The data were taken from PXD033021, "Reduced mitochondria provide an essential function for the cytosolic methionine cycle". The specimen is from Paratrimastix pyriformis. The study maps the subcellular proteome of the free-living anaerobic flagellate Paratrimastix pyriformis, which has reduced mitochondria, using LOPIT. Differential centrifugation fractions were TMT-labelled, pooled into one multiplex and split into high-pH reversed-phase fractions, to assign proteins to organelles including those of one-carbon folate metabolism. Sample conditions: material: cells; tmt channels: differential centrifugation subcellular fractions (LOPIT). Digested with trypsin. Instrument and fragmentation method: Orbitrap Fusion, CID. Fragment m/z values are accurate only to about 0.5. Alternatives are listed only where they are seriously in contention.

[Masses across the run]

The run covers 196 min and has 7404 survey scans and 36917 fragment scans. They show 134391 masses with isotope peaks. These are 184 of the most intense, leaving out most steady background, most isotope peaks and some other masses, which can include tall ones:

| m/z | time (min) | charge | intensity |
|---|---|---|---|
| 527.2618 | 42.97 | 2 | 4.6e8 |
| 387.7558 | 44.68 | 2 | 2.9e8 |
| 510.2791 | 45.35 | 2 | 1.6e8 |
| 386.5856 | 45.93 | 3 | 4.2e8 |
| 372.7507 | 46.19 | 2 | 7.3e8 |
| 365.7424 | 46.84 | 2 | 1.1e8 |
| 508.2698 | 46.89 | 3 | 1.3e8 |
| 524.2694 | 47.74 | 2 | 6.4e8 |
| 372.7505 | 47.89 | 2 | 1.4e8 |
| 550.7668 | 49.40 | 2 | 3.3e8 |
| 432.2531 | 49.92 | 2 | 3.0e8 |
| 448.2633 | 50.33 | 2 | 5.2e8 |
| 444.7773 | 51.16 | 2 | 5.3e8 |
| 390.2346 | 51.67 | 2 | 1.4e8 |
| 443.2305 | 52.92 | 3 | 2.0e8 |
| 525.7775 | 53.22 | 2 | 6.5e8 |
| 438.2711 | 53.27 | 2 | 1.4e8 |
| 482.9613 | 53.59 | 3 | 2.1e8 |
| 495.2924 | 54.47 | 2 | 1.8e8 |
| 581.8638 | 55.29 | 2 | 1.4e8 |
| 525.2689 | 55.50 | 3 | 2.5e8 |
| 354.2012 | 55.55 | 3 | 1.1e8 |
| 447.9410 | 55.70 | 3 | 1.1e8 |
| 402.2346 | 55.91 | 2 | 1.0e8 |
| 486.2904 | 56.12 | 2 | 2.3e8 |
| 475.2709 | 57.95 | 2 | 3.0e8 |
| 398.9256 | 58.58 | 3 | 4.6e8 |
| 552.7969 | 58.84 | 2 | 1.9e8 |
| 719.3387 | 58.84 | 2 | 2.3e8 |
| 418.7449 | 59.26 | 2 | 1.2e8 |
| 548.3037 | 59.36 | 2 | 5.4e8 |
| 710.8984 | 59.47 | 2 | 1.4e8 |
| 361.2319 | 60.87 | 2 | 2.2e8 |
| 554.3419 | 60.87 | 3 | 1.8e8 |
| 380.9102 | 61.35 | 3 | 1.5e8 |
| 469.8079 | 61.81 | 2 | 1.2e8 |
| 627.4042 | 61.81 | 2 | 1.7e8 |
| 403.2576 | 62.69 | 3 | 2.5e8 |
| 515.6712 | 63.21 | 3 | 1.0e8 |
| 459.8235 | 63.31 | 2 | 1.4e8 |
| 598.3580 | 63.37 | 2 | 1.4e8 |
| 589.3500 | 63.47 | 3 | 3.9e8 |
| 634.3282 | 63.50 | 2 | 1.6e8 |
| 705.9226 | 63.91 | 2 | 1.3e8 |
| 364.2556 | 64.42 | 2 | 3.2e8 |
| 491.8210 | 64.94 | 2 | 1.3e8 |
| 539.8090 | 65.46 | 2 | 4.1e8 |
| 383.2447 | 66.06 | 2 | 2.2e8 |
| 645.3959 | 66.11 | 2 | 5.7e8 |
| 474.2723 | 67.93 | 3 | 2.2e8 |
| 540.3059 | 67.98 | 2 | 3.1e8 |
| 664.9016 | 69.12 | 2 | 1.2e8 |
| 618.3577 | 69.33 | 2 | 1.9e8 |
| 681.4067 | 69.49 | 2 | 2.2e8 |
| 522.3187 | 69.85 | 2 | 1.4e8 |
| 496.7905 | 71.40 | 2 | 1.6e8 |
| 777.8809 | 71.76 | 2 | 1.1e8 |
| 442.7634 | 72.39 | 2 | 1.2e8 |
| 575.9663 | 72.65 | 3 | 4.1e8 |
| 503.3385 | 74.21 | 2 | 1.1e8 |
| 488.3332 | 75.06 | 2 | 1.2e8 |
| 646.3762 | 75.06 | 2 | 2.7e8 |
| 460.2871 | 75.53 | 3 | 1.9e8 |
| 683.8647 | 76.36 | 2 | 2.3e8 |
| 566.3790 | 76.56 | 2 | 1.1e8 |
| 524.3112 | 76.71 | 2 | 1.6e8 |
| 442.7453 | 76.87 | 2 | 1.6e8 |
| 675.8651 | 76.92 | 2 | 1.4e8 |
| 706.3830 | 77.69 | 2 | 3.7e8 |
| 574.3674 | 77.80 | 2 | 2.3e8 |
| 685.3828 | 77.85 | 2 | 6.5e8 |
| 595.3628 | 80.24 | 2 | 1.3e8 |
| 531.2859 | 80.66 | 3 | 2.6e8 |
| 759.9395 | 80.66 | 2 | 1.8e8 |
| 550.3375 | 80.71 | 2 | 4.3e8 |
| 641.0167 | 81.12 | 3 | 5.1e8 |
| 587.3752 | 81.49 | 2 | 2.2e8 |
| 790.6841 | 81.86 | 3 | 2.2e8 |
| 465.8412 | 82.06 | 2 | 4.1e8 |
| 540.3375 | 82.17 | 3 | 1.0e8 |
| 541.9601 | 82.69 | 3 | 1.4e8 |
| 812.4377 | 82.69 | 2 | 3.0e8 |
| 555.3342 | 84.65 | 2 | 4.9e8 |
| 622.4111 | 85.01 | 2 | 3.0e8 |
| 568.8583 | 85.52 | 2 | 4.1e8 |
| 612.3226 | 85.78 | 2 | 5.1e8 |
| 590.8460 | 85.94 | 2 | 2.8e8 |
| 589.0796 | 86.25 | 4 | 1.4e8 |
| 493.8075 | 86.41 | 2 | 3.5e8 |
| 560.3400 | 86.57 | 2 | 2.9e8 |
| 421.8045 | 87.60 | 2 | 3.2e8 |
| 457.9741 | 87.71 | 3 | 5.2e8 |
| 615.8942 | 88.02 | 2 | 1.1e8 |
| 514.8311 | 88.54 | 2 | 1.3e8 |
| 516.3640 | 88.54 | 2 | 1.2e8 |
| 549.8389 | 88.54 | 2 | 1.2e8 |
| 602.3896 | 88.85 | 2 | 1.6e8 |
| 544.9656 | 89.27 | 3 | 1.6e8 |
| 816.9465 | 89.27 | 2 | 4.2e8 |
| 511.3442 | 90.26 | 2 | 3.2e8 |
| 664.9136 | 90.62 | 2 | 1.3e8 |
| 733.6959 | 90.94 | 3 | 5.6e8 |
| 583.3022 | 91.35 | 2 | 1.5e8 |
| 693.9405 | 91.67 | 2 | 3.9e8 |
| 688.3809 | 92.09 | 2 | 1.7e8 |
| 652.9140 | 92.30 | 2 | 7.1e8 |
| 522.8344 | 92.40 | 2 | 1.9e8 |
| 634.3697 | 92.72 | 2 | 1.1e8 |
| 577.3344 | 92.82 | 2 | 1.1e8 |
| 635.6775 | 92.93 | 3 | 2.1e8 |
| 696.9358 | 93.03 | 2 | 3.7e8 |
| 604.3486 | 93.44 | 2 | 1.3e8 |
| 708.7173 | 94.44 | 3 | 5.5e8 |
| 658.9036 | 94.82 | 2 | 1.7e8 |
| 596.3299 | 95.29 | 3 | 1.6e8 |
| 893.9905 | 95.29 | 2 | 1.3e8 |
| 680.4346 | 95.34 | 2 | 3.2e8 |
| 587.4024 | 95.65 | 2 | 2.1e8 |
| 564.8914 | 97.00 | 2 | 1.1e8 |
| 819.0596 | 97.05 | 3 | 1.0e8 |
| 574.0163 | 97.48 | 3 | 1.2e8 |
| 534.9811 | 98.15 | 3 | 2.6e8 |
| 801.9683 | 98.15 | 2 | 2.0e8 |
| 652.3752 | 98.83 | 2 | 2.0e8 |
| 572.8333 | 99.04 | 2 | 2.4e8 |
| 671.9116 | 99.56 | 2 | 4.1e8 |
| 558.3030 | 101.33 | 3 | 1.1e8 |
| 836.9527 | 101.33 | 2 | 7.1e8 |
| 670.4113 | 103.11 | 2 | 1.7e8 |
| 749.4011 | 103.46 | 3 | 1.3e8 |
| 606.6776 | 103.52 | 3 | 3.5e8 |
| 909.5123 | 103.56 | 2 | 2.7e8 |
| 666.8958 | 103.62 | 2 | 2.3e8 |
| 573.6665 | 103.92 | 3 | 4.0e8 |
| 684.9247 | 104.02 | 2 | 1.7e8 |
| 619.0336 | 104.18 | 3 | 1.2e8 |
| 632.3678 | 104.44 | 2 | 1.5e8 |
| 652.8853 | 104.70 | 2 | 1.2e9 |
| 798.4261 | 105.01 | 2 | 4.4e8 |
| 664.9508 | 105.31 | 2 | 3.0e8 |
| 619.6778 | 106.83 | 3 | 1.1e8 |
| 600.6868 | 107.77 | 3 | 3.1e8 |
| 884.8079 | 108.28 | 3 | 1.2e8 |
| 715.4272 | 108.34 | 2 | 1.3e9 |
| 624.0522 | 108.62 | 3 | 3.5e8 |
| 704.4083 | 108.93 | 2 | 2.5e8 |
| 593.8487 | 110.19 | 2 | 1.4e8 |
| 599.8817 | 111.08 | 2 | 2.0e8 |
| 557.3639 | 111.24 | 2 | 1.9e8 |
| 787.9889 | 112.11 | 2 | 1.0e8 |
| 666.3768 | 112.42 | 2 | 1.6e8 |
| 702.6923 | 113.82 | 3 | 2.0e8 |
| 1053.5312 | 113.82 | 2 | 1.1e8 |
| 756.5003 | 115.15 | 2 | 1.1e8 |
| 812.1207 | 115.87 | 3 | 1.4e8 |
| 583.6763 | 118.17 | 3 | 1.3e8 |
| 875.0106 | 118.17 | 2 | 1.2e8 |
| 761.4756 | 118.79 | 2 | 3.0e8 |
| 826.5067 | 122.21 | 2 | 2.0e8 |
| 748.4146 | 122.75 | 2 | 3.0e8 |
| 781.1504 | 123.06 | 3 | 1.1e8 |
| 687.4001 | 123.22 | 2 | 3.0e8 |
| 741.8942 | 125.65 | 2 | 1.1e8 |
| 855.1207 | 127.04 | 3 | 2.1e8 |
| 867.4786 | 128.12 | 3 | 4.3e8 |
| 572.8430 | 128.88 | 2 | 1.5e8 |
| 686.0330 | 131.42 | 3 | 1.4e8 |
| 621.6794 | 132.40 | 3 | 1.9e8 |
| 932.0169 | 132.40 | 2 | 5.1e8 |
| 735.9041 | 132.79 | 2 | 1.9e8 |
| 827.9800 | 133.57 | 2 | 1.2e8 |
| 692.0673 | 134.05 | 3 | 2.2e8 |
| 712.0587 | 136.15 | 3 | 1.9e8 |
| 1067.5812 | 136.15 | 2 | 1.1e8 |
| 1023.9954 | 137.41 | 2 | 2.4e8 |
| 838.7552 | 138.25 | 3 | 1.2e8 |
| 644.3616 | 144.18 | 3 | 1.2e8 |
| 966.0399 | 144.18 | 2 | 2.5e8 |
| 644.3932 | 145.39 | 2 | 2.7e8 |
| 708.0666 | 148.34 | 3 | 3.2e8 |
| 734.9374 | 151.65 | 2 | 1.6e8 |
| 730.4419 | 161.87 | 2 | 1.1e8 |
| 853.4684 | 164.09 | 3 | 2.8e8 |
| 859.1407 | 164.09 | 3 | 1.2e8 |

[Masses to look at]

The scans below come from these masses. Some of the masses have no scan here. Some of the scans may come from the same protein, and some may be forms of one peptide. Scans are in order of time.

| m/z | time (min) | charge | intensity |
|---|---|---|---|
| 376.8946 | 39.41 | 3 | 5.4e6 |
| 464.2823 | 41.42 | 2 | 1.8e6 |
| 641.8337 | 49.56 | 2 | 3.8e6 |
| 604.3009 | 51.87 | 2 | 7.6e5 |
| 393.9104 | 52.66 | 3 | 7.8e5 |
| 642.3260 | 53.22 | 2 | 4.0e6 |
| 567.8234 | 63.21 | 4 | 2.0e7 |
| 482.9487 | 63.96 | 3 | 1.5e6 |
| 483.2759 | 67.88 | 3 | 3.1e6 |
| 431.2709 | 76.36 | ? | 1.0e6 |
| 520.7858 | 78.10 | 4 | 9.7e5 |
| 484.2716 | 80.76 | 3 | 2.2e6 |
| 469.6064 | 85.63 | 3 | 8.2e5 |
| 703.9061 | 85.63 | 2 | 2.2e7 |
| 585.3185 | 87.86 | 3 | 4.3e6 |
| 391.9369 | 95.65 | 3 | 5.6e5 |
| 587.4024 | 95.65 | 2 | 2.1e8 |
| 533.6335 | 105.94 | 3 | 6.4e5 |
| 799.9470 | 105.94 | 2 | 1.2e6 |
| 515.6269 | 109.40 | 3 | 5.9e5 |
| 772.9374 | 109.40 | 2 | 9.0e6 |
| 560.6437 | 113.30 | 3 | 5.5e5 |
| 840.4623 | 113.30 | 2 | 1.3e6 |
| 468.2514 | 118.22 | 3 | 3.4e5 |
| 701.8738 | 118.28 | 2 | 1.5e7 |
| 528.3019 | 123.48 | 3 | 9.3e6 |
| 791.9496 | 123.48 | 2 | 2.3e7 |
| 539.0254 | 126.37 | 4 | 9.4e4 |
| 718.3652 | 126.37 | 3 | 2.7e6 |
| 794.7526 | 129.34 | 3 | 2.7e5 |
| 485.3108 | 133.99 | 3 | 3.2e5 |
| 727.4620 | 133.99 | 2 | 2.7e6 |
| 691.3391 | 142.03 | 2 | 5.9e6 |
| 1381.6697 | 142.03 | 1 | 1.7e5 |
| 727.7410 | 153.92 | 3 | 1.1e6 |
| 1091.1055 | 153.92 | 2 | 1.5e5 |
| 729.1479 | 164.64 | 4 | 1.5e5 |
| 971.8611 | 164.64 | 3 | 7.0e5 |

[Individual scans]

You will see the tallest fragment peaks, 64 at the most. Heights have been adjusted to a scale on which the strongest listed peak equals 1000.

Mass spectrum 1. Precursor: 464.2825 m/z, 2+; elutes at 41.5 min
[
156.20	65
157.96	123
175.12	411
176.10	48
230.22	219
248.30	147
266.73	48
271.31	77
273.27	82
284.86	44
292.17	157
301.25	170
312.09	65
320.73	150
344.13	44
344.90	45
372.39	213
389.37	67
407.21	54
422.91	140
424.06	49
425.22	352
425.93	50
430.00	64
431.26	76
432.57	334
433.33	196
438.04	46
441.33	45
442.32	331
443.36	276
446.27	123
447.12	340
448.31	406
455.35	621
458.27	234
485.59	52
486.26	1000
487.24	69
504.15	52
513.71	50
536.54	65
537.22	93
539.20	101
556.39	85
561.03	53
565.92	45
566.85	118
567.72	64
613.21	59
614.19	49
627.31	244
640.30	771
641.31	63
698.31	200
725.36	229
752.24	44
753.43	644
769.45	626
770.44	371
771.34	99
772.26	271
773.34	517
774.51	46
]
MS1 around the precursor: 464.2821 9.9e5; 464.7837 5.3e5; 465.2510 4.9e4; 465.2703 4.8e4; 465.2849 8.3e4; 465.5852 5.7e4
Best hit: [+229.1629]-AANPGLR, probable, 95%
Source protein: Uncharacterized protein (PAPYR_3561, A0ABQ8UR42)
Labelled peaks:
175.12 y1
442.32 y4
556.39 y5
627.31 y6
301.25 b1
372.39 b2
486.26 b3
640.30 b5
753.43 b6
273.27 a1
458.27 a3
455.35 prec-H2O^2+
487.24 b3 M+1
641.31 b5 M+1

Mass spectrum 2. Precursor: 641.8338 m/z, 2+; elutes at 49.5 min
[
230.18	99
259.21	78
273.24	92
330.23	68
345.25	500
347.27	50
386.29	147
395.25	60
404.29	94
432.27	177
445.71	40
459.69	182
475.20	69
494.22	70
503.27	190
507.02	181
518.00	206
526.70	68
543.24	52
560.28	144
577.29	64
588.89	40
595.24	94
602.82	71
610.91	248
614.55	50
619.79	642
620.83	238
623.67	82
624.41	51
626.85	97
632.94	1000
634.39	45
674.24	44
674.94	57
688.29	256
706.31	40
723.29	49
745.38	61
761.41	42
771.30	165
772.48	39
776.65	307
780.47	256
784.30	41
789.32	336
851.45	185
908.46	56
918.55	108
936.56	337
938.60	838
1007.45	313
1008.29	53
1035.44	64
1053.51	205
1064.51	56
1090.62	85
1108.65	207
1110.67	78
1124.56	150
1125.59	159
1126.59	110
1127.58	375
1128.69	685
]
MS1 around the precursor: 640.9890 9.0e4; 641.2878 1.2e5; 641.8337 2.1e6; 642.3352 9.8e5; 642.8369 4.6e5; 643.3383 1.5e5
Best hit: [+229.1629]-DSAGQTFATR, confident, 99%
Source protein: 40S ribosomal protein S4 (PAPYR_1724, A0ABQ8UVP0)
Labelled peaks:
347.27 y3
494.22 y4
595.24 y5
723.29 y6
780.47 y7
851.45 y8
938.60 y9
345.25 b1
432.27 b2
503.27 b3
560.28 b4
688.29 b5
789.32 b6
936.56 b7
1007.45 b8
1108.65 b9
259.21 y2-NH3
330.23 y3-NH3
577.29 y5-H2O
706.31 y6-NH3
771.30 b6-H2O
918.55 b7-H2O
1090.62 b9-H2O
404.29 a2
475.20 a3
761.41 a6
908.46 a7
632.94 prec-H2O^2+
1008.29 b8 M+1

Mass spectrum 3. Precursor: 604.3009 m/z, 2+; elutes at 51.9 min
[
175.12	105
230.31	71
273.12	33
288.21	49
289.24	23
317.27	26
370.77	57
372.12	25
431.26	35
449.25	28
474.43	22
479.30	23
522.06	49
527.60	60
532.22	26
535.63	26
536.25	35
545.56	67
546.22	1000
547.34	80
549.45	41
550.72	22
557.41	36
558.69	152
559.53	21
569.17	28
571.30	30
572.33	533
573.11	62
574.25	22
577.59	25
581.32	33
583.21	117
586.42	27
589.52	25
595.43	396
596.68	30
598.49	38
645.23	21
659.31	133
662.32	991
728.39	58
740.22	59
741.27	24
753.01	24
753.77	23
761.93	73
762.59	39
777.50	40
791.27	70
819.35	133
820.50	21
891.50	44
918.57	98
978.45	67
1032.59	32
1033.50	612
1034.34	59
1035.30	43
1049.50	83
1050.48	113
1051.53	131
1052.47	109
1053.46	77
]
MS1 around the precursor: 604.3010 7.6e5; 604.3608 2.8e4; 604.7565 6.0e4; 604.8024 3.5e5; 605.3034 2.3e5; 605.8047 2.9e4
Best hit: [+229.1629]-SNDLC[+57.0215]VDR, confident, 99%
Source protein: TLDc domain-containing protein (PAPYR_4056, A0ABQ8UNV9)
Labelled peaks:
175.12 y1
662.32 y5
891.50 y7
317.27 b1
431.26 b2
546.22 b3
659.31 b4
819.35 b5
918.57 b6
1033.50 b7
273.12 y2-NH3
532.22 y4-NH3
595.43 prec-H2O^2+
547.34 b3 M+1
820.50 b5 M+1
1034.34 b7 M+1

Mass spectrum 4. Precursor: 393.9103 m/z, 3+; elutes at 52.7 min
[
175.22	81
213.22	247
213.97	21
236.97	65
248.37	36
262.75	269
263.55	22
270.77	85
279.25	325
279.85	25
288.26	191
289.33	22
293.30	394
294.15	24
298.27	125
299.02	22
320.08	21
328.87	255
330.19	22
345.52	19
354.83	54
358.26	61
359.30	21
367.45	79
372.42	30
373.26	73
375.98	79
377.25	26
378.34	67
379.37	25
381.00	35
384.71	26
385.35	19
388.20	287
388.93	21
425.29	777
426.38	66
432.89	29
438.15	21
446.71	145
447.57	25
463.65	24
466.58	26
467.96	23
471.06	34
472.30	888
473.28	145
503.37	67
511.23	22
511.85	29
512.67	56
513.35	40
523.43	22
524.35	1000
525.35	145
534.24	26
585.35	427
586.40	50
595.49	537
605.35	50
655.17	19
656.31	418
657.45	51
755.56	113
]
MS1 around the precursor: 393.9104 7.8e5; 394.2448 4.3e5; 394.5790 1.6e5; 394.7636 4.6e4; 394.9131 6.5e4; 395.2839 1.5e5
Best hit: [+229.1629]-QNLAVHIR, confident, 99%
Source protein: G domain-containing protein (PAPYR_382, A0ABQ8UYD6)
Labelled peaks:
175.22 y1
288.26 y2
425.29 y3
213.22 y3^2+
524.35 y4
262.75 y4^2+
595.49 y5
298.27 y5^2+
354.83 y6^2+
358.26 b1
472.30 b2
585.35 b3
293.30 b3^2+
656.31 b4
328.87 b4^2+
755.56 b5
446.71 b6^2+
503.37 b7^2+
388.20 prec-H2O^3+
359.30 b1 M+1
426.38 y3 M+1
473.28 b2 M+1
525.35 y4 M+1
586.40 b3 M+1
657.45 b4 M+1

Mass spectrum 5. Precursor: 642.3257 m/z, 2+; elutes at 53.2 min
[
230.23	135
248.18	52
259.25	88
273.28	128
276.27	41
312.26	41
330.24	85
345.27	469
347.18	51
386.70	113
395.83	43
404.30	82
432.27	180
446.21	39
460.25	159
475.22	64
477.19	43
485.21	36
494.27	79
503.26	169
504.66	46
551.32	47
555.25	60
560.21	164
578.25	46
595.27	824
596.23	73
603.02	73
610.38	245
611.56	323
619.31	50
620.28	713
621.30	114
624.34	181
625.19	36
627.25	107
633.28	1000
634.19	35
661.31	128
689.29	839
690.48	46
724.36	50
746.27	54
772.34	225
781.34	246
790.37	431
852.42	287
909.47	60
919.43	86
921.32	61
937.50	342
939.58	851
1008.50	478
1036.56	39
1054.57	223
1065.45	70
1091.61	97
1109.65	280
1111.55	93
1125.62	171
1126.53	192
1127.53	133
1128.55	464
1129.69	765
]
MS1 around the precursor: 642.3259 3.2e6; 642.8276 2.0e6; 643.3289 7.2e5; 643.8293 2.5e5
Against scan 2, the neutral mass is about 0.98 Da heavier. Shared peaks include that scan's b1, b2, b3, b4, y3, y4 and y5.
Best hit: [+229.1629]-DSAGQ[+0.9840]TFATR, confident, 99%
Source protein: 40S ribosomal protein S4 (PAPYR_1724, A0ABQ8UVP0)
Labelled peaks:
276.27 y2
347.18 y3
494.27 y4
595.27 y5
724.36 y6
781.34 y7
852.42 y8
939.58 y9
345.27 b1
432.27 b2
503.26 b3
560.21 b4
689.29 b5
790.37 b6
937.50 b7
1008.50 b8
1109.65 b9
330.24 y3-NH3
477.19 y4-NH3
578.25 y5-NH3
485.21 b3-H2O
772.34 b6-H2O
919.43 b7-H2O
1091.61 b9-H2O
404.30 a2
475.22 a3
661.31 a5
909.47 a7
633.28 prec-H2O^2+
596.23 y5 M+1
690.48 b5 M+1

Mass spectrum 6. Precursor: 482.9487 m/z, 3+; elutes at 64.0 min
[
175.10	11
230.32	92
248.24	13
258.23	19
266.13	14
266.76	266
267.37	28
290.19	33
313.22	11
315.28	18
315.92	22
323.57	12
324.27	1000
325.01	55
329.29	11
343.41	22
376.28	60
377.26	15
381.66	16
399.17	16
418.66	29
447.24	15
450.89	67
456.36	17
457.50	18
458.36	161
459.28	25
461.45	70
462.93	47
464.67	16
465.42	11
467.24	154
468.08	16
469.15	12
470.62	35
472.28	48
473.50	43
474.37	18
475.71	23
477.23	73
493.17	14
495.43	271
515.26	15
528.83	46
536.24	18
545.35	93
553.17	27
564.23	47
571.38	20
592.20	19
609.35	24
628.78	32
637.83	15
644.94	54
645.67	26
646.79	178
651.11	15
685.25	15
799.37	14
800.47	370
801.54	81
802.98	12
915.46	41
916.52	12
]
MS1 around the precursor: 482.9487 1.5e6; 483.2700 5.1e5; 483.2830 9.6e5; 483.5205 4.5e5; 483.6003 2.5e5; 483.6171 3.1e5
Best hit: [+229.1629]-LDINDDRK[+229.1629], confident, 99%
Source protein: 40S ribosomal protein S4 (PAPYR_1724, A0ABQ8UVP0)
Labelled peaks:
376.28 y1
266.76 y2^2+
324.27 y3^2+
495.43 y6^2+
571.38 b3
800.47 b5
915.46 b6
458.36 b2 or b6^2+
377.26 y1 M+1
801.54 b5 M+1
916.52 b6 M+1

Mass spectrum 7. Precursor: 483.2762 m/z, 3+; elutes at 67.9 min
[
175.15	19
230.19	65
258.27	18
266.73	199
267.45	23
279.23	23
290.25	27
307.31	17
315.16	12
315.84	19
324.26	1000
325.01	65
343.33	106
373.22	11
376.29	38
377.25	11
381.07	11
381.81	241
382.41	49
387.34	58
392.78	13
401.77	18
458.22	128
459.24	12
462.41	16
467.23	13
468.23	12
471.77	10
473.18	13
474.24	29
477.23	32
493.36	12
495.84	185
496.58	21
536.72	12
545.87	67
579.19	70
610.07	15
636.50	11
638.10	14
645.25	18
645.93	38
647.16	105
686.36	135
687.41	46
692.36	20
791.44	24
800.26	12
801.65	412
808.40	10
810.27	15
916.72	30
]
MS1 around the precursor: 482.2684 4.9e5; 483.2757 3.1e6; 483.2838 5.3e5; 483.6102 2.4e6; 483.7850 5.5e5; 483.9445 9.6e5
Compared with scan 6, the neutral mass is about 0.98 Da heavier. The peaks in common include that scan's y1, y2^2+, y3^2+ and y6^2+.
Best hit: [+229.1629]-LDIN[+0.9840]DDRK[+229.1629], confident, 98%
Source protein: 40S ribosomal protein S4 (PAPYR_1724, A0ABQ8UVP0)
Labelled peaks:
376.29 y1
266.73 y2^2+
647.16 y3
324.26 y3^2+
381.81 y4^2+
495.84 y6^2+
343.33 b1
458.22 b2
686.36 b4
801.65 b5
377.25 y1 M+1
459.24 b2 M+1
687.41 b4 M+1

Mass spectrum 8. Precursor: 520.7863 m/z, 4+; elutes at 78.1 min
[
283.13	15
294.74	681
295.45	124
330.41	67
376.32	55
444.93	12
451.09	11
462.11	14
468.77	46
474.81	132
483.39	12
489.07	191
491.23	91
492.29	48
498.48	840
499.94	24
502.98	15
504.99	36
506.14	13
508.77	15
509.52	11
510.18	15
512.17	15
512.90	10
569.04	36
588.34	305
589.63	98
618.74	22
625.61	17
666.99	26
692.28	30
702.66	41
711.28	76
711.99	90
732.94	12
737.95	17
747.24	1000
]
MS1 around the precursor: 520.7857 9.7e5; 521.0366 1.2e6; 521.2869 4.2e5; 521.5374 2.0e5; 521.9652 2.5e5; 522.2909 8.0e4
Best hit: [+229.1629]-DAFGLHHELTAAPDK[+229.1629], probable, 95%
Source protein: Uncharacterized protein (PAPYR_3561, A0ABQ8UR42)
Labelled peaks:
376.32 y1
491.23 y2
588.34 y3
294.74 y3^2+
330.41 y4^2+
711.28 b11^2+
474.81 b11^3+
747.24 b12^2+
498.48 b12^3+
666.99 b10-H2O^2+

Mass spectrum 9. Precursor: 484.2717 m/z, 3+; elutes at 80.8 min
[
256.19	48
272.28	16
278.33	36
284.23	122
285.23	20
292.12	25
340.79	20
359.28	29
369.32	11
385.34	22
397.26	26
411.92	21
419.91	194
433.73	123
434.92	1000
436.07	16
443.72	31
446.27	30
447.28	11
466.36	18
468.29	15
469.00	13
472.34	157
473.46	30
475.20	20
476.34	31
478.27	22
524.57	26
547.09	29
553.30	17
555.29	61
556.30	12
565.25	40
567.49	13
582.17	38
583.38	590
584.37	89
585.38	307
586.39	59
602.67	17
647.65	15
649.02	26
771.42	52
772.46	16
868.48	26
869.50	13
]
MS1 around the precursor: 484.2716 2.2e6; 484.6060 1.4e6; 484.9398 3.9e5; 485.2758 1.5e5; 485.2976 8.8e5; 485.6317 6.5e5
Best hit: [+229.1629]-ESHPWISLPR, confident, 99%
Source protein: 40S ribosomal protein S4 (PAPYR_1724, A0ABQ8UVP0)
Labelled peaks:
385.34 y3
472.34 y4
585.38 y5
771.42 y6
868.48 y7
434.92 y7^2+
359.28 b1
446.27 b2
583.38 b3
340.79 b4^2+
433.73 b5^2+
284.23 y5-H2O^2+
565.25 b3-H2O
555.29 a3
447.28 b2 M+1
473.46 y4 M+1
584.37 b3 M+1
586.39 y5 M+1
772.46 y6 M+1
869.50 y7 M+1

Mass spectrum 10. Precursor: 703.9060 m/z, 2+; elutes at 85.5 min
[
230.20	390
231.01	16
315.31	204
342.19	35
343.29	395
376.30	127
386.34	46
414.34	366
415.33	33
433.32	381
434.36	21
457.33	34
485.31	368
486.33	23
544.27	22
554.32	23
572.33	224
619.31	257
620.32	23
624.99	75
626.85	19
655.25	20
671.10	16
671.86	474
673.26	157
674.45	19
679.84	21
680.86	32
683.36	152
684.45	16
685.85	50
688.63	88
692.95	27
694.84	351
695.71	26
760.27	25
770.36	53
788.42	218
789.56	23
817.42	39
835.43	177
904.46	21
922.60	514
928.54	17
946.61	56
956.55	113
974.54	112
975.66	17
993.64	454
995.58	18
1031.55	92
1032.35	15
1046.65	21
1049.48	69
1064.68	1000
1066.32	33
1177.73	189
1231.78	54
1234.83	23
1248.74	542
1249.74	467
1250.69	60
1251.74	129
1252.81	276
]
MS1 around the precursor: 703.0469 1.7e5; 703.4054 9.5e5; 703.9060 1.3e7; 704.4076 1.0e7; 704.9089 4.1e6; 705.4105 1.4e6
Best hit: [+229.1629]-IAASESWGK[+229.1629], confident, 99%
Source protein: G domain-containing protein (PAPYR_382, A0ABQ8UYD6)
Labelled peaks:
376.30 y1
433.32 y2
619.31 y3
835.43 y5
922.60 y6
993.64 y7
1064.68 y8
343.29 b1
414.34 b2
485.31 b3
572.33 b4
788.42 b6
974.54 b7
1031.55 b8
817.42 y5-H2O
904.46 y6-H2O
1046.65 y8-H2O
554.32 b4-H2O
683.36 b5-H2O
770.36 b6-H2O
956.55 b7-H2O
315.31 a1
386.34 a2
457.33 a3
946.61 a7
694.84 prec-H2O^2+
434.36 y2 M+1
486.33 b3 M+1
620.32 y3 M+1
789.56 b6 M+1

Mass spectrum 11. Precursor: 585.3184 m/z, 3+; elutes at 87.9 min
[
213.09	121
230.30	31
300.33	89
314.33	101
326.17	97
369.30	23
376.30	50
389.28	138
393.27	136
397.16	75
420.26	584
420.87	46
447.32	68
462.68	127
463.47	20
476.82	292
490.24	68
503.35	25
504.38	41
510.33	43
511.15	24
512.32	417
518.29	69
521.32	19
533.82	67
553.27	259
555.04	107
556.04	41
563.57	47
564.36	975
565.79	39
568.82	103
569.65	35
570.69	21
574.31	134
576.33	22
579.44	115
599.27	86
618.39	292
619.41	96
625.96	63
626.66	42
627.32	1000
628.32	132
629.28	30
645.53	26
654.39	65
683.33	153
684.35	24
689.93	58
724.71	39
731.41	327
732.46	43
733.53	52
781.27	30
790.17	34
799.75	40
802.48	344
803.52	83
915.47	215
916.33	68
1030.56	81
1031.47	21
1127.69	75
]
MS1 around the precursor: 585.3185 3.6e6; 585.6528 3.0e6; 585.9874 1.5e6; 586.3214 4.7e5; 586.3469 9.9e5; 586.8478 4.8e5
Best hit: [+229.1629]-YPHPDIAINDTIR, confident, 99%
Source protein: 40S ribosomal protein S4 (PAPYR_1724, A0ABQ8UVP0)
Labelled peaks:
389.28 y3
504.38 y4
618.39 y5
731.41 y6
802.48 y7
915.47 y8
1030.56 y9
1127.69 y10
564.36 y10^2+
393.27 b1
490.24 b2
627.32 b3
314.33 b3^2+
420.26 b5^2+
476.82 b6^2+
512.32 b7^2+
568.82 b8^2+
625.96 b9^2+
683.33 b10^2+
579.44 prec-H2O^3+
619.41 y5 M+1
628.32 b3 M+1
732.46 y6 M+1
803.52 y7 M+1
916.33 y8 M+1
1031.47 y9 M+1

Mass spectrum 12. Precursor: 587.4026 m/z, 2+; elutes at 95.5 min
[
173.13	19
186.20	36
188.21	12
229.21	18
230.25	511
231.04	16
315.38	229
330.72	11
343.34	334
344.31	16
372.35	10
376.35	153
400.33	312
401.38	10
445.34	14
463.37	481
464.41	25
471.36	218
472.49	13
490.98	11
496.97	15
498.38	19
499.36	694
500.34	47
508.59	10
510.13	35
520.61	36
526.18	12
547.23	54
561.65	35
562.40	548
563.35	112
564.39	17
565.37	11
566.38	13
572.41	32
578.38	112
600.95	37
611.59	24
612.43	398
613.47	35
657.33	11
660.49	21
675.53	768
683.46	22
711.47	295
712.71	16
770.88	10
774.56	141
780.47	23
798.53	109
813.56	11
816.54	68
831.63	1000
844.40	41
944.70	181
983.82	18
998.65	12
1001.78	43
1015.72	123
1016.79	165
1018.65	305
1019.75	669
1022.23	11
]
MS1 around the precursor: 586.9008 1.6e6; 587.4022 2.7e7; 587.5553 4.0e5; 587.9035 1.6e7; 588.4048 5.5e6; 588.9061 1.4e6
Best hit: [+229.1629]-IGVIVSK[+229.1629], confident, 99%
Source protein: 40S ribosomal protein S4 (PAPYR_1724, A0ABQ8UVP0)
Labelled peaks:
376.35 y1
463.37 y2
562.40 y3
675.53 y4
774.56 y5
831.63 y6
343.34 b1
400.33 b2
499.36 b3
612.43 b4
711.47 b5
798.53 b6
780.47 b6-H2O
315.38 a1
471.36 a3
683.46 a5
578.38 prec-H2O^2+
401.38 b2 M+1
464.41 y2 M+1
500.34 b3 M+1
563.35 y3 M+1
613.47 b4 M+1

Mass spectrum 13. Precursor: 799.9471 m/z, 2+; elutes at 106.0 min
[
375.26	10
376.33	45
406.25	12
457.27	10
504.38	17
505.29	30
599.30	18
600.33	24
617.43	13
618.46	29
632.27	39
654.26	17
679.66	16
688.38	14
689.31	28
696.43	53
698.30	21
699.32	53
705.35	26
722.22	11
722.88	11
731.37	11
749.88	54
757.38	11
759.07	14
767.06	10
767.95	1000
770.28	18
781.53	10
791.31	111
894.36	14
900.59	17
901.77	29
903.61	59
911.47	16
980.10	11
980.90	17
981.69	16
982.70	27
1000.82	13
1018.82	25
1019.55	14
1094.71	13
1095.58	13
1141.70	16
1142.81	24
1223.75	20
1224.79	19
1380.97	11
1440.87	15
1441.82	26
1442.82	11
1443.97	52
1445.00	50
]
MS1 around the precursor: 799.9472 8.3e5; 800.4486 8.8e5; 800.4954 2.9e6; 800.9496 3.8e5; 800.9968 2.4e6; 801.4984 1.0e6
Best hit: [+229.1629]-GFM[+15.9949]DVVSIEK[+229.1629], confident, 99%
Source protein: 40S ribosomal protein S4 (PAPYR_1724, A0ABQ8UVP0)
Labelled peaks:
376.33 y1
505.29 y2
618.46 y3
705.35 y4
903.61 y6
1018.82 y7
696.43 b4
600.33 y3-H2O
791.31 prec-H2O^2+

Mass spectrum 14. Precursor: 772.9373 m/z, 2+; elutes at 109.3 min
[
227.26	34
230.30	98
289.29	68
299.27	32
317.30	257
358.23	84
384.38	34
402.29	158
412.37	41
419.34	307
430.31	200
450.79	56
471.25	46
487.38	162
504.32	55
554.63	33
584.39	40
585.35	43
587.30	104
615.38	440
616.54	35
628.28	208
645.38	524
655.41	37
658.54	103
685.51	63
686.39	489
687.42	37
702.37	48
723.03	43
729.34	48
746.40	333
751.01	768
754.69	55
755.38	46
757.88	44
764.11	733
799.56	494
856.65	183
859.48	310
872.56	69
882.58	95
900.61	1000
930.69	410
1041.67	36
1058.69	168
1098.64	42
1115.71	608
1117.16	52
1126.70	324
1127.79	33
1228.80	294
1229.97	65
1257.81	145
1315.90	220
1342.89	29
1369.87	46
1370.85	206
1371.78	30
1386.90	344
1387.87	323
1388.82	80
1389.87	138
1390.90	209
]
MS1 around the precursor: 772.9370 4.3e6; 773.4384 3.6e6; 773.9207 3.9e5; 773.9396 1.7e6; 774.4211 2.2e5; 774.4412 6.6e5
Best hit: [+229.1629]-SLGQALTPEMLR, confident, 99%
Source protein: Vesicle-fusing ATPase (PAPYR_9961, A0ABQ8U9R8)
Labelled peaks:
419.34 y3
645.38 y5
746.40 y6
859.48 y7
930.69 y8
1058.69 y9
1115.71 y10
1228.80 y11
317.30 b1
430.31 b2
487.38 b3
615.38 b4
686.39 b5
799.56 b6
900.61 b7
1126.70 b9
1257.81 b10
1370.85 b11
729.34 y6-NH3
1041.67 y9-NH3
412.37 b2-H2O
882.58 b7-H2O
289.29 a1
587.30 a4
658.54 a5
872.56 a7
1342.89 a11
402.29 y3-NH3 or a2
764.11 prec-H2O^2+
616.54 b4 M+1
687.42 b5 M+1
1127.79 b9 M+1
1229.97 y11 M+1
1371.78 b11 M+1

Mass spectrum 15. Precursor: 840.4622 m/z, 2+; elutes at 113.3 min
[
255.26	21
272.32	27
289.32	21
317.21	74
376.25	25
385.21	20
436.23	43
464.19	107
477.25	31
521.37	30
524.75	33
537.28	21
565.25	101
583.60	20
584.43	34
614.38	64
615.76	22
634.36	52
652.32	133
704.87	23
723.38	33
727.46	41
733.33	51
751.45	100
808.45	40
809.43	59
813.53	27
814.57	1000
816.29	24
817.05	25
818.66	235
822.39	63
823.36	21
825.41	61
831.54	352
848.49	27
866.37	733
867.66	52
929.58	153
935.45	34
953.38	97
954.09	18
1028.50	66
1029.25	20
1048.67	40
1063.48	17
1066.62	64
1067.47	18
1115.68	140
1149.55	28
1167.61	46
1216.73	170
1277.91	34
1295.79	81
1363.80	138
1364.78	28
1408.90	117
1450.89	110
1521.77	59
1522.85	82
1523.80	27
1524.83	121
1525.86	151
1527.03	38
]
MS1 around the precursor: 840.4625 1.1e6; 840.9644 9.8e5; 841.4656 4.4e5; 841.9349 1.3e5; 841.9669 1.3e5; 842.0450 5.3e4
Best hit: [+229.1629]-SFTSVDSLTQLPR, confident, 99%
Source protein: N-glycosylase/DNA lyase (PAPYR_4257, A0ABQ8UPA4)
Labelled peaks:
272.32 y2
385.21 y3
614.38 y5
727.46 y6
814.57 y7
929.58 y8
1028.50 y9
1115.68 y10
1216.73 y11
1363.80 y12
317.21 b1
464.19 b2
565.25 b3
652.32 b4
751.45 b5
866.37 b6
953.38 b7
1066.62 b8
1167.61 b9
1295.79 b10
1408.90 b11
255.26 y2-NH3
634.36 b4-H2O
733.33 b5-H2O
848.49 b6-H2O
935.45 b7-H2O
1048.67 b8-H2O
1149.55 b9-H2O
289.32 a1
436.23 a2
537.28 a3
723.38 a5
831.54 prec-H2O^2+
1067.47 b8 M+1
1364.78 y12 M+1

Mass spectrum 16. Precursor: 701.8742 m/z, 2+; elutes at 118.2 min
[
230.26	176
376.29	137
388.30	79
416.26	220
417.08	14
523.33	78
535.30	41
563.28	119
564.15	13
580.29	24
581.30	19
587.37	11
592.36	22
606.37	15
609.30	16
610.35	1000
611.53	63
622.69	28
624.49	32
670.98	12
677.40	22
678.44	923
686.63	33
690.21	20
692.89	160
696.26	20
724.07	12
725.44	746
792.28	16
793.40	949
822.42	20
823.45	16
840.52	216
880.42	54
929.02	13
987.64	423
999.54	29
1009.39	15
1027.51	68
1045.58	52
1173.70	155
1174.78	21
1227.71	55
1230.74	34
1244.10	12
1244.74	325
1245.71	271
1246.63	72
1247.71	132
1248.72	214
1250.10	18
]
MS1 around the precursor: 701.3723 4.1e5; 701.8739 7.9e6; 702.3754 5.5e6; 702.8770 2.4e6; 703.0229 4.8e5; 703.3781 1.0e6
Best hit: [+229.1629]-WFDDSFK[+229.1629], confident, 99%
Source protein: Vesicle-fusing ATPase (PAPYR_9961, A0ABQ8U9R8)
Labelled peaks:
376.29 y1
523.33 y2
610.35 y3
725.44 y4
840.52 y5
987.64 y6
416.26 b1
563.28 b2
678.44 b3
793.40 b4
880.42 b5
1027.51 b6
592.36 y3-H2O
822.42 y5-H2O
388.30 a1
535.30 a2
999.54 a6
692.89 prec-H2O^2+
417.08 b1 M+1
564.15 b2 M+1
611.53 y3 M+1

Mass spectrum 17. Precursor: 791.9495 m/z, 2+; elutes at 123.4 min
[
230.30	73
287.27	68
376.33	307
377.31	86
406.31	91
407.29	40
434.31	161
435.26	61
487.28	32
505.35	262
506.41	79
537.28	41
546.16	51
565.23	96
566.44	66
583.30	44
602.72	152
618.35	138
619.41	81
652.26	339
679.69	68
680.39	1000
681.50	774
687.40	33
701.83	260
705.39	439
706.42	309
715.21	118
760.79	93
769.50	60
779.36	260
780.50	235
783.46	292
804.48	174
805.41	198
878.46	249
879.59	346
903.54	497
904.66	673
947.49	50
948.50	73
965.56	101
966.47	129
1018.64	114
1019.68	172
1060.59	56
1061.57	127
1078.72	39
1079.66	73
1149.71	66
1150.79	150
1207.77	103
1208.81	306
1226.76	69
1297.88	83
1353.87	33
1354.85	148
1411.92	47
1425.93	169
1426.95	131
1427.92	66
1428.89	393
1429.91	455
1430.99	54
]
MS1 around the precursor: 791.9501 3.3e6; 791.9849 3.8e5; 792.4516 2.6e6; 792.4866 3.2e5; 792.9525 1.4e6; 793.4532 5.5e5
Relative to scan 13, the neutral mass is about 16.00 Da lighter. Shared peaks include that scan's y1, y2, y3, y4, y6 and y7. Shifted by that mass: scan 13's b4 to 680.39.
Best hit: [+229.1629]-GFMDVVSIEK[+229.1629], confident, 99%
Source protein: 40S ribosomal protein S4 (PAPYR_1724, A0ABQ8UVP0)
Labelled peaks:
376.33 y1
505.35 y2
618.35 y3
705.39 y4
804.48 y5
903.54 y6
1018.64 y7
1149.71 y8
287.27 b1
434.31 b2
565.23 b3
680.39 b4
779.36 b5
878.46 b6
965.56 b7
1078.72 b8
1207.77 b9
487.28 y2-H2O
687.40 y4-H2O
947.49 b7-H2O
948.50 b7-NH3
1060.59 b8-H2O
406.31 a2
537.28 a3
652.26 a4
377.31 y1 M+1
435.26 b2 M+1
506.41 y2 M+1

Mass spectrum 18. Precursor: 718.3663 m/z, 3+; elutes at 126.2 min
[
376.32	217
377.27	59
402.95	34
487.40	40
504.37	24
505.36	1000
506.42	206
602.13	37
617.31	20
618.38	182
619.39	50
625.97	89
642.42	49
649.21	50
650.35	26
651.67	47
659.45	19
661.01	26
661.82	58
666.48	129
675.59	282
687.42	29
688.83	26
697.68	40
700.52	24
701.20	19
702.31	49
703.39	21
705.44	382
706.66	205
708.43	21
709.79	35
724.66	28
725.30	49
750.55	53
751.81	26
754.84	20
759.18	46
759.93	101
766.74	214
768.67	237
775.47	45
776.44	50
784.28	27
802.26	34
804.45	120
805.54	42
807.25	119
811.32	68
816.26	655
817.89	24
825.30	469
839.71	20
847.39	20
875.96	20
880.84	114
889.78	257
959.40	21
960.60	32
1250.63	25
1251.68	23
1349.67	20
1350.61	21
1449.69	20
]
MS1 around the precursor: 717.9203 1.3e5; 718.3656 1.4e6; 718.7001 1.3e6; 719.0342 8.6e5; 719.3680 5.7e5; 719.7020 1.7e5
Relative to scan 17, the neutral mass is about 570.19 Da heavier. The peaks in common include that scan's y1, y2, y3, y4 and y5. Moved by the same mass: scan 17's b4 to 1250.63 (b11 here), b5 to 1349.67 (b12 here).
Best hit: TDHTFPTGFMDVVSIEK[+229.1629], confident, 99%
Source protein: 40S ribosomal protein S4 (PAPYR_1724, A0ABQ8UVP0)
Labelled peaks:
376.32 y1
505.36 y2
618.38 y3
705.44 y4
804.45 y5
402.95 y5^2+
776.44 y12^2+
602.13 b5
1250.63 b11
625.97 b11^2+
1349.67 b12
675.59 b12^2+
768.67 b14^2+
825.30 b15^2+
889.78 b16^2+
487.40 y2-H2O
687.42 y4-H2O
666.48 b12-H2O^2+
880.84 b16-H2O^2+ or b16-NH3^2+
377.27 y1 M+1
506.42 y2 M+1
619.39 y3 M+1
805.54 y5 M+1
1251.68 b11 M+1
1350.61 b12 M+1

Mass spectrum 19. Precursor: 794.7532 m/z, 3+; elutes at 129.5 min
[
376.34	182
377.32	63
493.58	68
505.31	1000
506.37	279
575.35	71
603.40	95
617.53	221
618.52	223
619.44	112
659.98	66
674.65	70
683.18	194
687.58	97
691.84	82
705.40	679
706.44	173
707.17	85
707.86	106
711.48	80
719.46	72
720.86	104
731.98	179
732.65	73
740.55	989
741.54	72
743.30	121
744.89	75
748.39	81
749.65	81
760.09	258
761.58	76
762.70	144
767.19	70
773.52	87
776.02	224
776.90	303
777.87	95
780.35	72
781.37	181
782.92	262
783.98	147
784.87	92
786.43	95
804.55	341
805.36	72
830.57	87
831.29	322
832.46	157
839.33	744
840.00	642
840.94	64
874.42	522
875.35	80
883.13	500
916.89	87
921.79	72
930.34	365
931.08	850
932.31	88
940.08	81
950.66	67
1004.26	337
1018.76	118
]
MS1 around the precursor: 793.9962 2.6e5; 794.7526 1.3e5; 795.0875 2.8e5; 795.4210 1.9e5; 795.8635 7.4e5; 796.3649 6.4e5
Relative to scan 18, the neutral mass is about 229.16 Da heavier. Recurring here: that scan's y1, y2, y3, y4, y5 and y12^2+. Shifted by that mass, divided by the ion's charge: scan 18's b11^2+ to 740.55, b14^2+ to 883.13, b16^2+ to 1004.26.
Best hit: [+229.1629]-TDHTFPTGFMDVVSIEK[+229.1629], confident, 99%
Source protein: 40S ribosomal protein S4 (PAPYR_1724, A0ABQ8UVP0)
Labelled peaks:
376.34 y1
505.31 y2
618.52 y3
705.40 y4
804.55 y5
1018.76 y7
575.35 y8^2+
776.90 y12^2+
617.53 b9^2+
683.18 b10^2+
740.55 b11^2+
839.33 b13^2+
883.13 b14^2+
1004.26 b16^2+
830.57 b13-H2O^2+
377.32 y1 M+1
506.37 y2 M+1
619.44 y3 M+1
706.44 y4 M+1
805.36 y5 M+1

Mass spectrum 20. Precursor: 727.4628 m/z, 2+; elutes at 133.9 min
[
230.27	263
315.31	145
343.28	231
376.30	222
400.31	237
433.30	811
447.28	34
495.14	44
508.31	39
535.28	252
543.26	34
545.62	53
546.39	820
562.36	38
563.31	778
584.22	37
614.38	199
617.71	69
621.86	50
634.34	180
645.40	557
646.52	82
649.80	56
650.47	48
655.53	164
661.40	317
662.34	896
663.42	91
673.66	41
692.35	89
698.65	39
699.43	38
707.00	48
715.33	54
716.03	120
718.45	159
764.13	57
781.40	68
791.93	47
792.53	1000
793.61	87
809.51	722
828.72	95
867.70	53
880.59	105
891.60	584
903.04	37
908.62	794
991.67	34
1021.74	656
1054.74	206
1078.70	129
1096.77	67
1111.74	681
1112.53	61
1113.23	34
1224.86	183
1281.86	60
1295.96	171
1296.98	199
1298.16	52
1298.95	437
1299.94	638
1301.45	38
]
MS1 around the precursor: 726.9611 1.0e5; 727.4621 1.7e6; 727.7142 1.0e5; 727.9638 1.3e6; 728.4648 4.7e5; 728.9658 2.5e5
Best hit: [+229.1629]-LGYVFVIGK[+229.1629], confident, 99%
Source protein: 40S ribosomal protein S4 (PAPYR_1724, A0ABQ8UVP0)
Labelled peaks:
376.30 y1
433.30 y2
546.39 y3
645.40 y4
792.53 y5
891.60 y6
1054.74 y7
1111.74 y8
343.28 b1
400.31 b2
563.31 b3
662.34 b4
809.51 b5
908.62 b6
1021.74 b7
1078.70 b8
315.31 a1
535.28 a3
781.40 a5
880.59 a6
718.45 prec-H2O^2+
646.52 y4 M+1
663.42 b4 M+1
793.61 y5 M+1

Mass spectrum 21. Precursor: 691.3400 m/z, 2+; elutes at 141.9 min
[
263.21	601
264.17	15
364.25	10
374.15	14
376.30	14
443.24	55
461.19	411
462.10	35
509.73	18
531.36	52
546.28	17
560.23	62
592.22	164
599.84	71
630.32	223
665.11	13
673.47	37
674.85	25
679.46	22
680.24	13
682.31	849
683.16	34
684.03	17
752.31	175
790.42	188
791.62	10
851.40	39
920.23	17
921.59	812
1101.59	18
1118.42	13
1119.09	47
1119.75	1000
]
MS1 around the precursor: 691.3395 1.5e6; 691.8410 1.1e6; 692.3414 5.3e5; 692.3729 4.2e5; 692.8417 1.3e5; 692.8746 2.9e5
Best hit: [+229.1629]-DSVVC[+57.0215]MPTPF, confident, 99%
Source protein: Vesicle-fusing ATPase (PAPYR_9961, A0ABQ8U9R8)
Labelled peaks:
263.21 y2
364.25 y3
461.19 y4
592.22 y5
752.31 y6
851.40 y7
531.36 b3
630.32 b4
790.42 b5
921.59 b6
1119.75 b8
443.24 y4-H2O
1101.59 b8-H2O
682.31 prec-H2O^2+
462.10 y4 M+1
791.62 b5 M+1

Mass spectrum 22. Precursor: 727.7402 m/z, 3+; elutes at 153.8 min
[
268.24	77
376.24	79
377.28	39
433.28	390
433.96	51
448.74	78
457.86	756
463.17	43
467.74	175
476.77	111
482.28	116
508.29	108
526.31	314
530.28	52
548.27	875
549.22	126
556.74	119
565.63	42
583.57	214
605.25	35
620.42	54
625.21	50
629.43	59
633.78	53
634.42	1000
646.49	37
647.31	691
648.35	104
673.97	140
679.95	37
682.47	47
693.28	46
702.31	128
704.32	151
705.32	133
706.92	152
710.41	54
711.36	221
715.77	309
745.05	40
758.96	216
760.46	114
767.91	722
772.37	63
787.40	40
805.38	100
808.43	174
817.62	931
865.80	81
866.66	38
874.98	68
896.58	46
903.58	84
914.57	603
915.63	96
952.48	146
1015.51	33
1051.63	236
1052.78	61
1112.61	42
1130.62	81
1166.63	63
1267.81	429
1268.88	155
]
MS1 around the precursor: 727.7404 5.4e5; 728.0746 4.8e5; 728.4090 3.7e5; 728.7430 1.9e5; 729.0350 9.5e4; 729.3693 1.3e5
Best hit: [+229.1629]-FPMVTFVDTPGLVDGK[+229.1629], confident, 99%
Source protein: G domain-containing protein (PAPYR_382, A0ABQ8UYD6)
Labelled peaks:
376.24 y1
433.28 y2
548.27 y3
647.31 y4
760.46 y5
914.57 y7
457.86 y7^2+
1015.51 y8
508.29 y8^2+
1130.62 y9
605.25 b3
704.32 b4
805.38 b5
952.48 b6
476.77 b6^2+
1051.63 b7
526.31 b7^2+
1166.63 b8
1267.81 b9
634.42 b9^2+
711.36 b11^2+
767.91 b12^2+
874.98 b14^2+
530.28 y3-H2O
629.43 y4-H2O
896.58 y7-H2O
1112.61 y9-H2O
679.95 y11-H2O^2+
787.40 b5-H2O
673.97 b10-H2O^2+
702.31 b11-H2O^2+
758.96 b12-H2O^2+
808.43 b13-H2O^2+
817.62 y6 or b13^2+
549.22 y3 M+1
648.35 y4 M+1
915.63 y7 M+1
1052.78 b7 M+1
1268.88 b9 M+1

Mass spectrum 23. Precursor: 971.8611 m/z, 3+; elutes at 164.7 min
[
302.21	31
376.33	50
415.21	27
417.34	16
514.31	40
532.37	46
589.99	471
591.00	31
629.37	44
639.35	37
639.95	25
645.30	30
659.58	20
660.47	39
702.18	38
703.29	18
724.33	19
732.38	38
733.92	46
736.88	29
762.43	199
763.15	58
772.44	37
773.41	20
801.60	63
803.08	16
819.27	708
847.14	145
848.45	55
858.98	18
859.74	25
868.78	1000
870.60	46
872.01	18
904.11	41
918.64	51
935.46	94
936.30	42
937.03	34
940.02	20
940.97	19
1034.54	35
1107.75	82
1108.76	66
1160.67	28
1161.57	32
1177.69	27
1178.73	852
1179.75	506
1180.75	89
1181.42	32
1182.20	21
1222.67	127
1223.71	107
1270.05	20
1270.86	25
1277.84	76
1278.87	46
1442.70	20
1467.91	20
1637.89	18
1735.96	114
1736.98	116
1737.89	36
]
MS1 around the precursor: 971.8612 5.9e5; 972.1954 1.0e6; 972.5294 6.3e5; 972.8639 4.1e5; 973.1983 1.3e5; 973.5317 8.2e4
Best hit: [+229.1629]-SVQDLYTADPFGLVPYAN[+0.9840]SLGVK[+229.1629], confident, 98%
Source protein: G domain-containing protein (PAPYR_382, A0ABQ8UYD6)
Labelled peaks:
376.33 y1
532.37 y3
732.38 y5
918.64 y7
1178.73 y9
589.99 y9^2+
1277.84 y10
639.35 y10^2+
904.11 y15^2+
772.44 b5
935.46 b6
1107.75 b8
1222.67 b9
733.92 b11^2+
762.43 b12^2+
819.27 b13^2+
1735.96 b14
868.78 b14^2+
514.31 y3-H2O
1160.67 y9-H2O
773.41 b5 M+1
936.30 b6 M+1
1108.76 b8 M+1
1179.75 y9 M+1
1223.71 b9 M+1
1278.87 y10 M+1
1736.98 b14 M+1

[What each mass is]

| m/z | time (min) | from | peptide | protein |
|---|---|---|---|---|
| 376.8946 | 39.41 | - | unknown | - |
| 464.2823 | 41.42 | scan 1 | [+229.1629]-AANPGLR | Uncharacterized protein (A0ABQ8UR42) |
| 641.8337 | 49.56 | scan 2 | [+229.1629]-DSAGQTFATR | 40S ribosomal protein S4 (A0ABQ8UVP0) |
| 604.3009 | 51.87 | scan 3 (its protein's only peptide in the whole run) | [+229.1629]-SNDLC[+57.0215]VDR | TLDc domain-containing protein (A0ABQ8UNV9) (rests on one peptide) |
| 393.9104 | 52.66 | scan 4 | [+229.1629]-QNLAVHIR | G domain-containing protein (A0ABQ8UYD6) |
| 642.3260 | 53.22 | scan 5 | [+229.1629]-DSAGQ[+0.9840]TFATR | 40S ribosomal protein S4 (A0ABQ8UVP0) |
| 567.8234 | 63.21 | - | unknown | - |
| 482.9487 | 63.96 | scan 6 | [+229.1629]-LDINDDRK[+229.1629] | 40S ribosomal protein S4 (A0ABQ8UVP0) |
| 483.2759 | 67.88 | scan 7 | [+229.1629]-LDIN[+0.9840]DDRK[+229.1629] | 40S ribosomal protein S4 (A0ABQ8UVP0) |
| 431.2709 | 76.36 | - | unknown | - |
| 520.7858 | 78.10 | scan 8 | [+229.1629]-DAFGLHHELTAAPDK[+229.1629] | Uncharacterized protein (A0ABQ8UR42) |
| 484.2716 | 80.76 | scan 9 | [+229.1629]-ESHPWISLPR | 40S ribosomal protein S4 (A0ABQ8UVP0) |
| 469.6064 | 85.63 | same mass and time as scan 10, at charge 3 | [+229.1629]-IAASESWGK[+229.1629] | G domain-containing protein (A0ABQ8UYD6) |
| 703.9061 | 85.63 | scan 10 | [+229.1629]-IAASESWGK[+229.1629] | G domain-containing protein (A0ABQ8UYD6) |
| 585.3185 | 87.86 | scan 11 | [+229.1629]-YPHPDIAINDTIR | 40S ribosomal protein S4 (A0ABQ8UVP0) |
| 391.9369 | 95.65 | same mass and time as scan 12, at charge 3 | [+229.1629]-IGVIVSK[+229.1629] | 40S ribosomal protein S4 (A0ABQ8UVP0) |
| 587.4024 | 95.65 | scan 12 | [+229.1629]-IGVIVSK[+229.1629] | 40S ribosomal protein S4 (A0ABQ8UVP0) |
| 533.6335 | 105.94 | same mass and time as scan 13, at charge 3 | [+229.1629]-GFM[+15.9949]DVVSIEK[+229.1629] | 40S ribosomal protein S4 (A0ABQ8UVP0) |
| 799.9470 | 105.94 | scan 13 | [+229.1629]-GFM[+15.9949]DVVSIEK[+229.1629] | 40S ribosomal protein S4 (A0ABQ8UVP0) |
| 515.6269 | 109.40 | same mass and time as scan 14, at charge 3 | [+229.1629]-SLGQALTPEMLR | Vesicle-fusing ATPase (A0ABQ8U9R8) |
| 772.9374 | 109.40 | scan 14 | [+229.1629]-SLGQALTPEMLR | Vesicle-fusing ATPase (A0ABQ8U9R8) |
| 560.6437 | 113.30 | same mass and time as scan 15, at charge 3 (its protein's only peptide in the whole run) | [+229.1629]-SFTSVDSLTQLPR | N-glycosylase/DNA lyase (A0ABQ8UPA4) (rests on one peptide) |
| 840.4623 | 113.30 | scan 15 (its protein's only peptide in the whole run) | [+229.1629]-SFTSVDSLTQLPR | N-glycosylase/DNA lyase (A0ABQ8UPA4) (rests on one peptide) |
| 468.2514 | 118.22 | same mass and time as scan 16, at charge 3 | [+229.1629]-WFDDSFK[+229.1629] | Vesicle-fusing ATPase (A0ABQ8U9R8) |
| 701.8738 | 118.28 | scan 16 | [+229.1629]-WFDDSFK[+229.1629] | Vesicle-fusing ATPase (A0ABQ8U9R8) |
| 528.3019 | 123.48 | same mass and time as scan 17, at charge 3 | [+229.1629]-GFMDVVSIEK[+229.1629] | 40S ribosomal protein S4 (A0ABQ8UVP0) |
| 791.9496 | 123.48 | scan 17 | [+229.1629]-GFMDVVSIEK[+229.1629] | 40S ribosomal protein S4 (A0ABQ8UVP0) |
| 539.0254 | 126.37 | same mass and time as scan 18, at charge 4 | TDHTFPTGFMDVVSIEK[+229.1629] | 40S ribosomal protein S4 (A0ABQ8UVP0) |
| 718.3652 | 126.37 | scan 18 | TDHTFPTGFMDVVSIEK[+229.1629] | 40S ribosomal protein S4 (A0ABQ8UVP0) |
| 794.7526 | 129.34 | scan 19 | [+229.1629]-TDHTFPTGFMDVVSIEK[+229.1629] | 40S ribosomal protein S4 (A0ABQ8UVP0) |
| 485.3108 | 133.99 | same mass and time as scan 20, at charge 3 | [+229.1629]-LGYVFVIGK[+229.1629] | 40S ribosomal protein S4 (A0ABQ8UVP0) |
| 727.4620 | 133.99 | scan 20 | [+229.1629]-LGYVFVIGK[+229.1629] | 40S ribosomal protein S4 (A0ABQ8UVP0) |
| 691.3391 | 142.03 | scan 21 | [+229.1629]-DSVVC[+57.0215]MPTPF | Vesicle-fusing ATPase (A0ABQ8U9R8) |
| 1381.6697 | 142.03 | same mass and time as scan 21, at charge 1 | [+229.1629]-DSVVC[+57.0215]MPTPF | Vesicle-fusing ATPase (A0ABQ8U9R8) |
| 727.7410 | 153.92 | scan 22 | [+229.1629]-FPMVTFVDTPGLVDGK[+229.1629] | G domain-containing protein (A0ABQ8UYD6) |
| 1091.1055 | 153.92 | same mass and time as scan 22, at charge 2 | [+229.1629]-FPMVTFVDTPGLVDGK[+229.1629] | G domain-containing protein (A0ABQ8UYD6) |
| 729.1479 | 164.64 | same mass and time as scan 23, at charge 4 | [+229.1629]-SVQDLYTADPFGLVPYAN[+0.9840]SLGVK[+229.1629] | G domain-containing protein (A0ABQ8UYD6) |
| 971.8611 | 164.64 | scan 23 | [+229.1629]-SVQDLYTADPFGLVPYAN[+0.9840]SLGVK[+229.1629] | G domain-containing protein (A0ABQ8UYD6) |

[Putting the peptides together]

- Scans 1 and 8: 2 peptides of Uncharacterized protein (PAPYR_3561, A0ABQ8UR42). These scans cover residues 246-260 and 296-302 of its 353 residues.
- Scans 2, 5, 6, 7, 9, 11, 12, 13, 17, 18, 19 and 20: 8 peptides of 40S ribosomal protein S4 (PAPYR_1724, A0ABQ8UVP0). These scans cover residues 78-94, 149-161, 192-198, 212-240 and 246-253 of its 273 residues.
- Scans 4, 10, 22 and 23: 4 peptides of G domain-containing protein (PAPYR_382, A0ABQ8UYD6). These scans cover residues 58-66, 85-107, 201-216 and 292-299 of its 507 residues.
- Scans 14, 16 and 21: 3 peptides of Vesicle-fusing ATPase (PAPYR_9961, A0ABQ8U9R8). These scans cover residues 69-80, 232-238 and 478-487 of its 513 residues.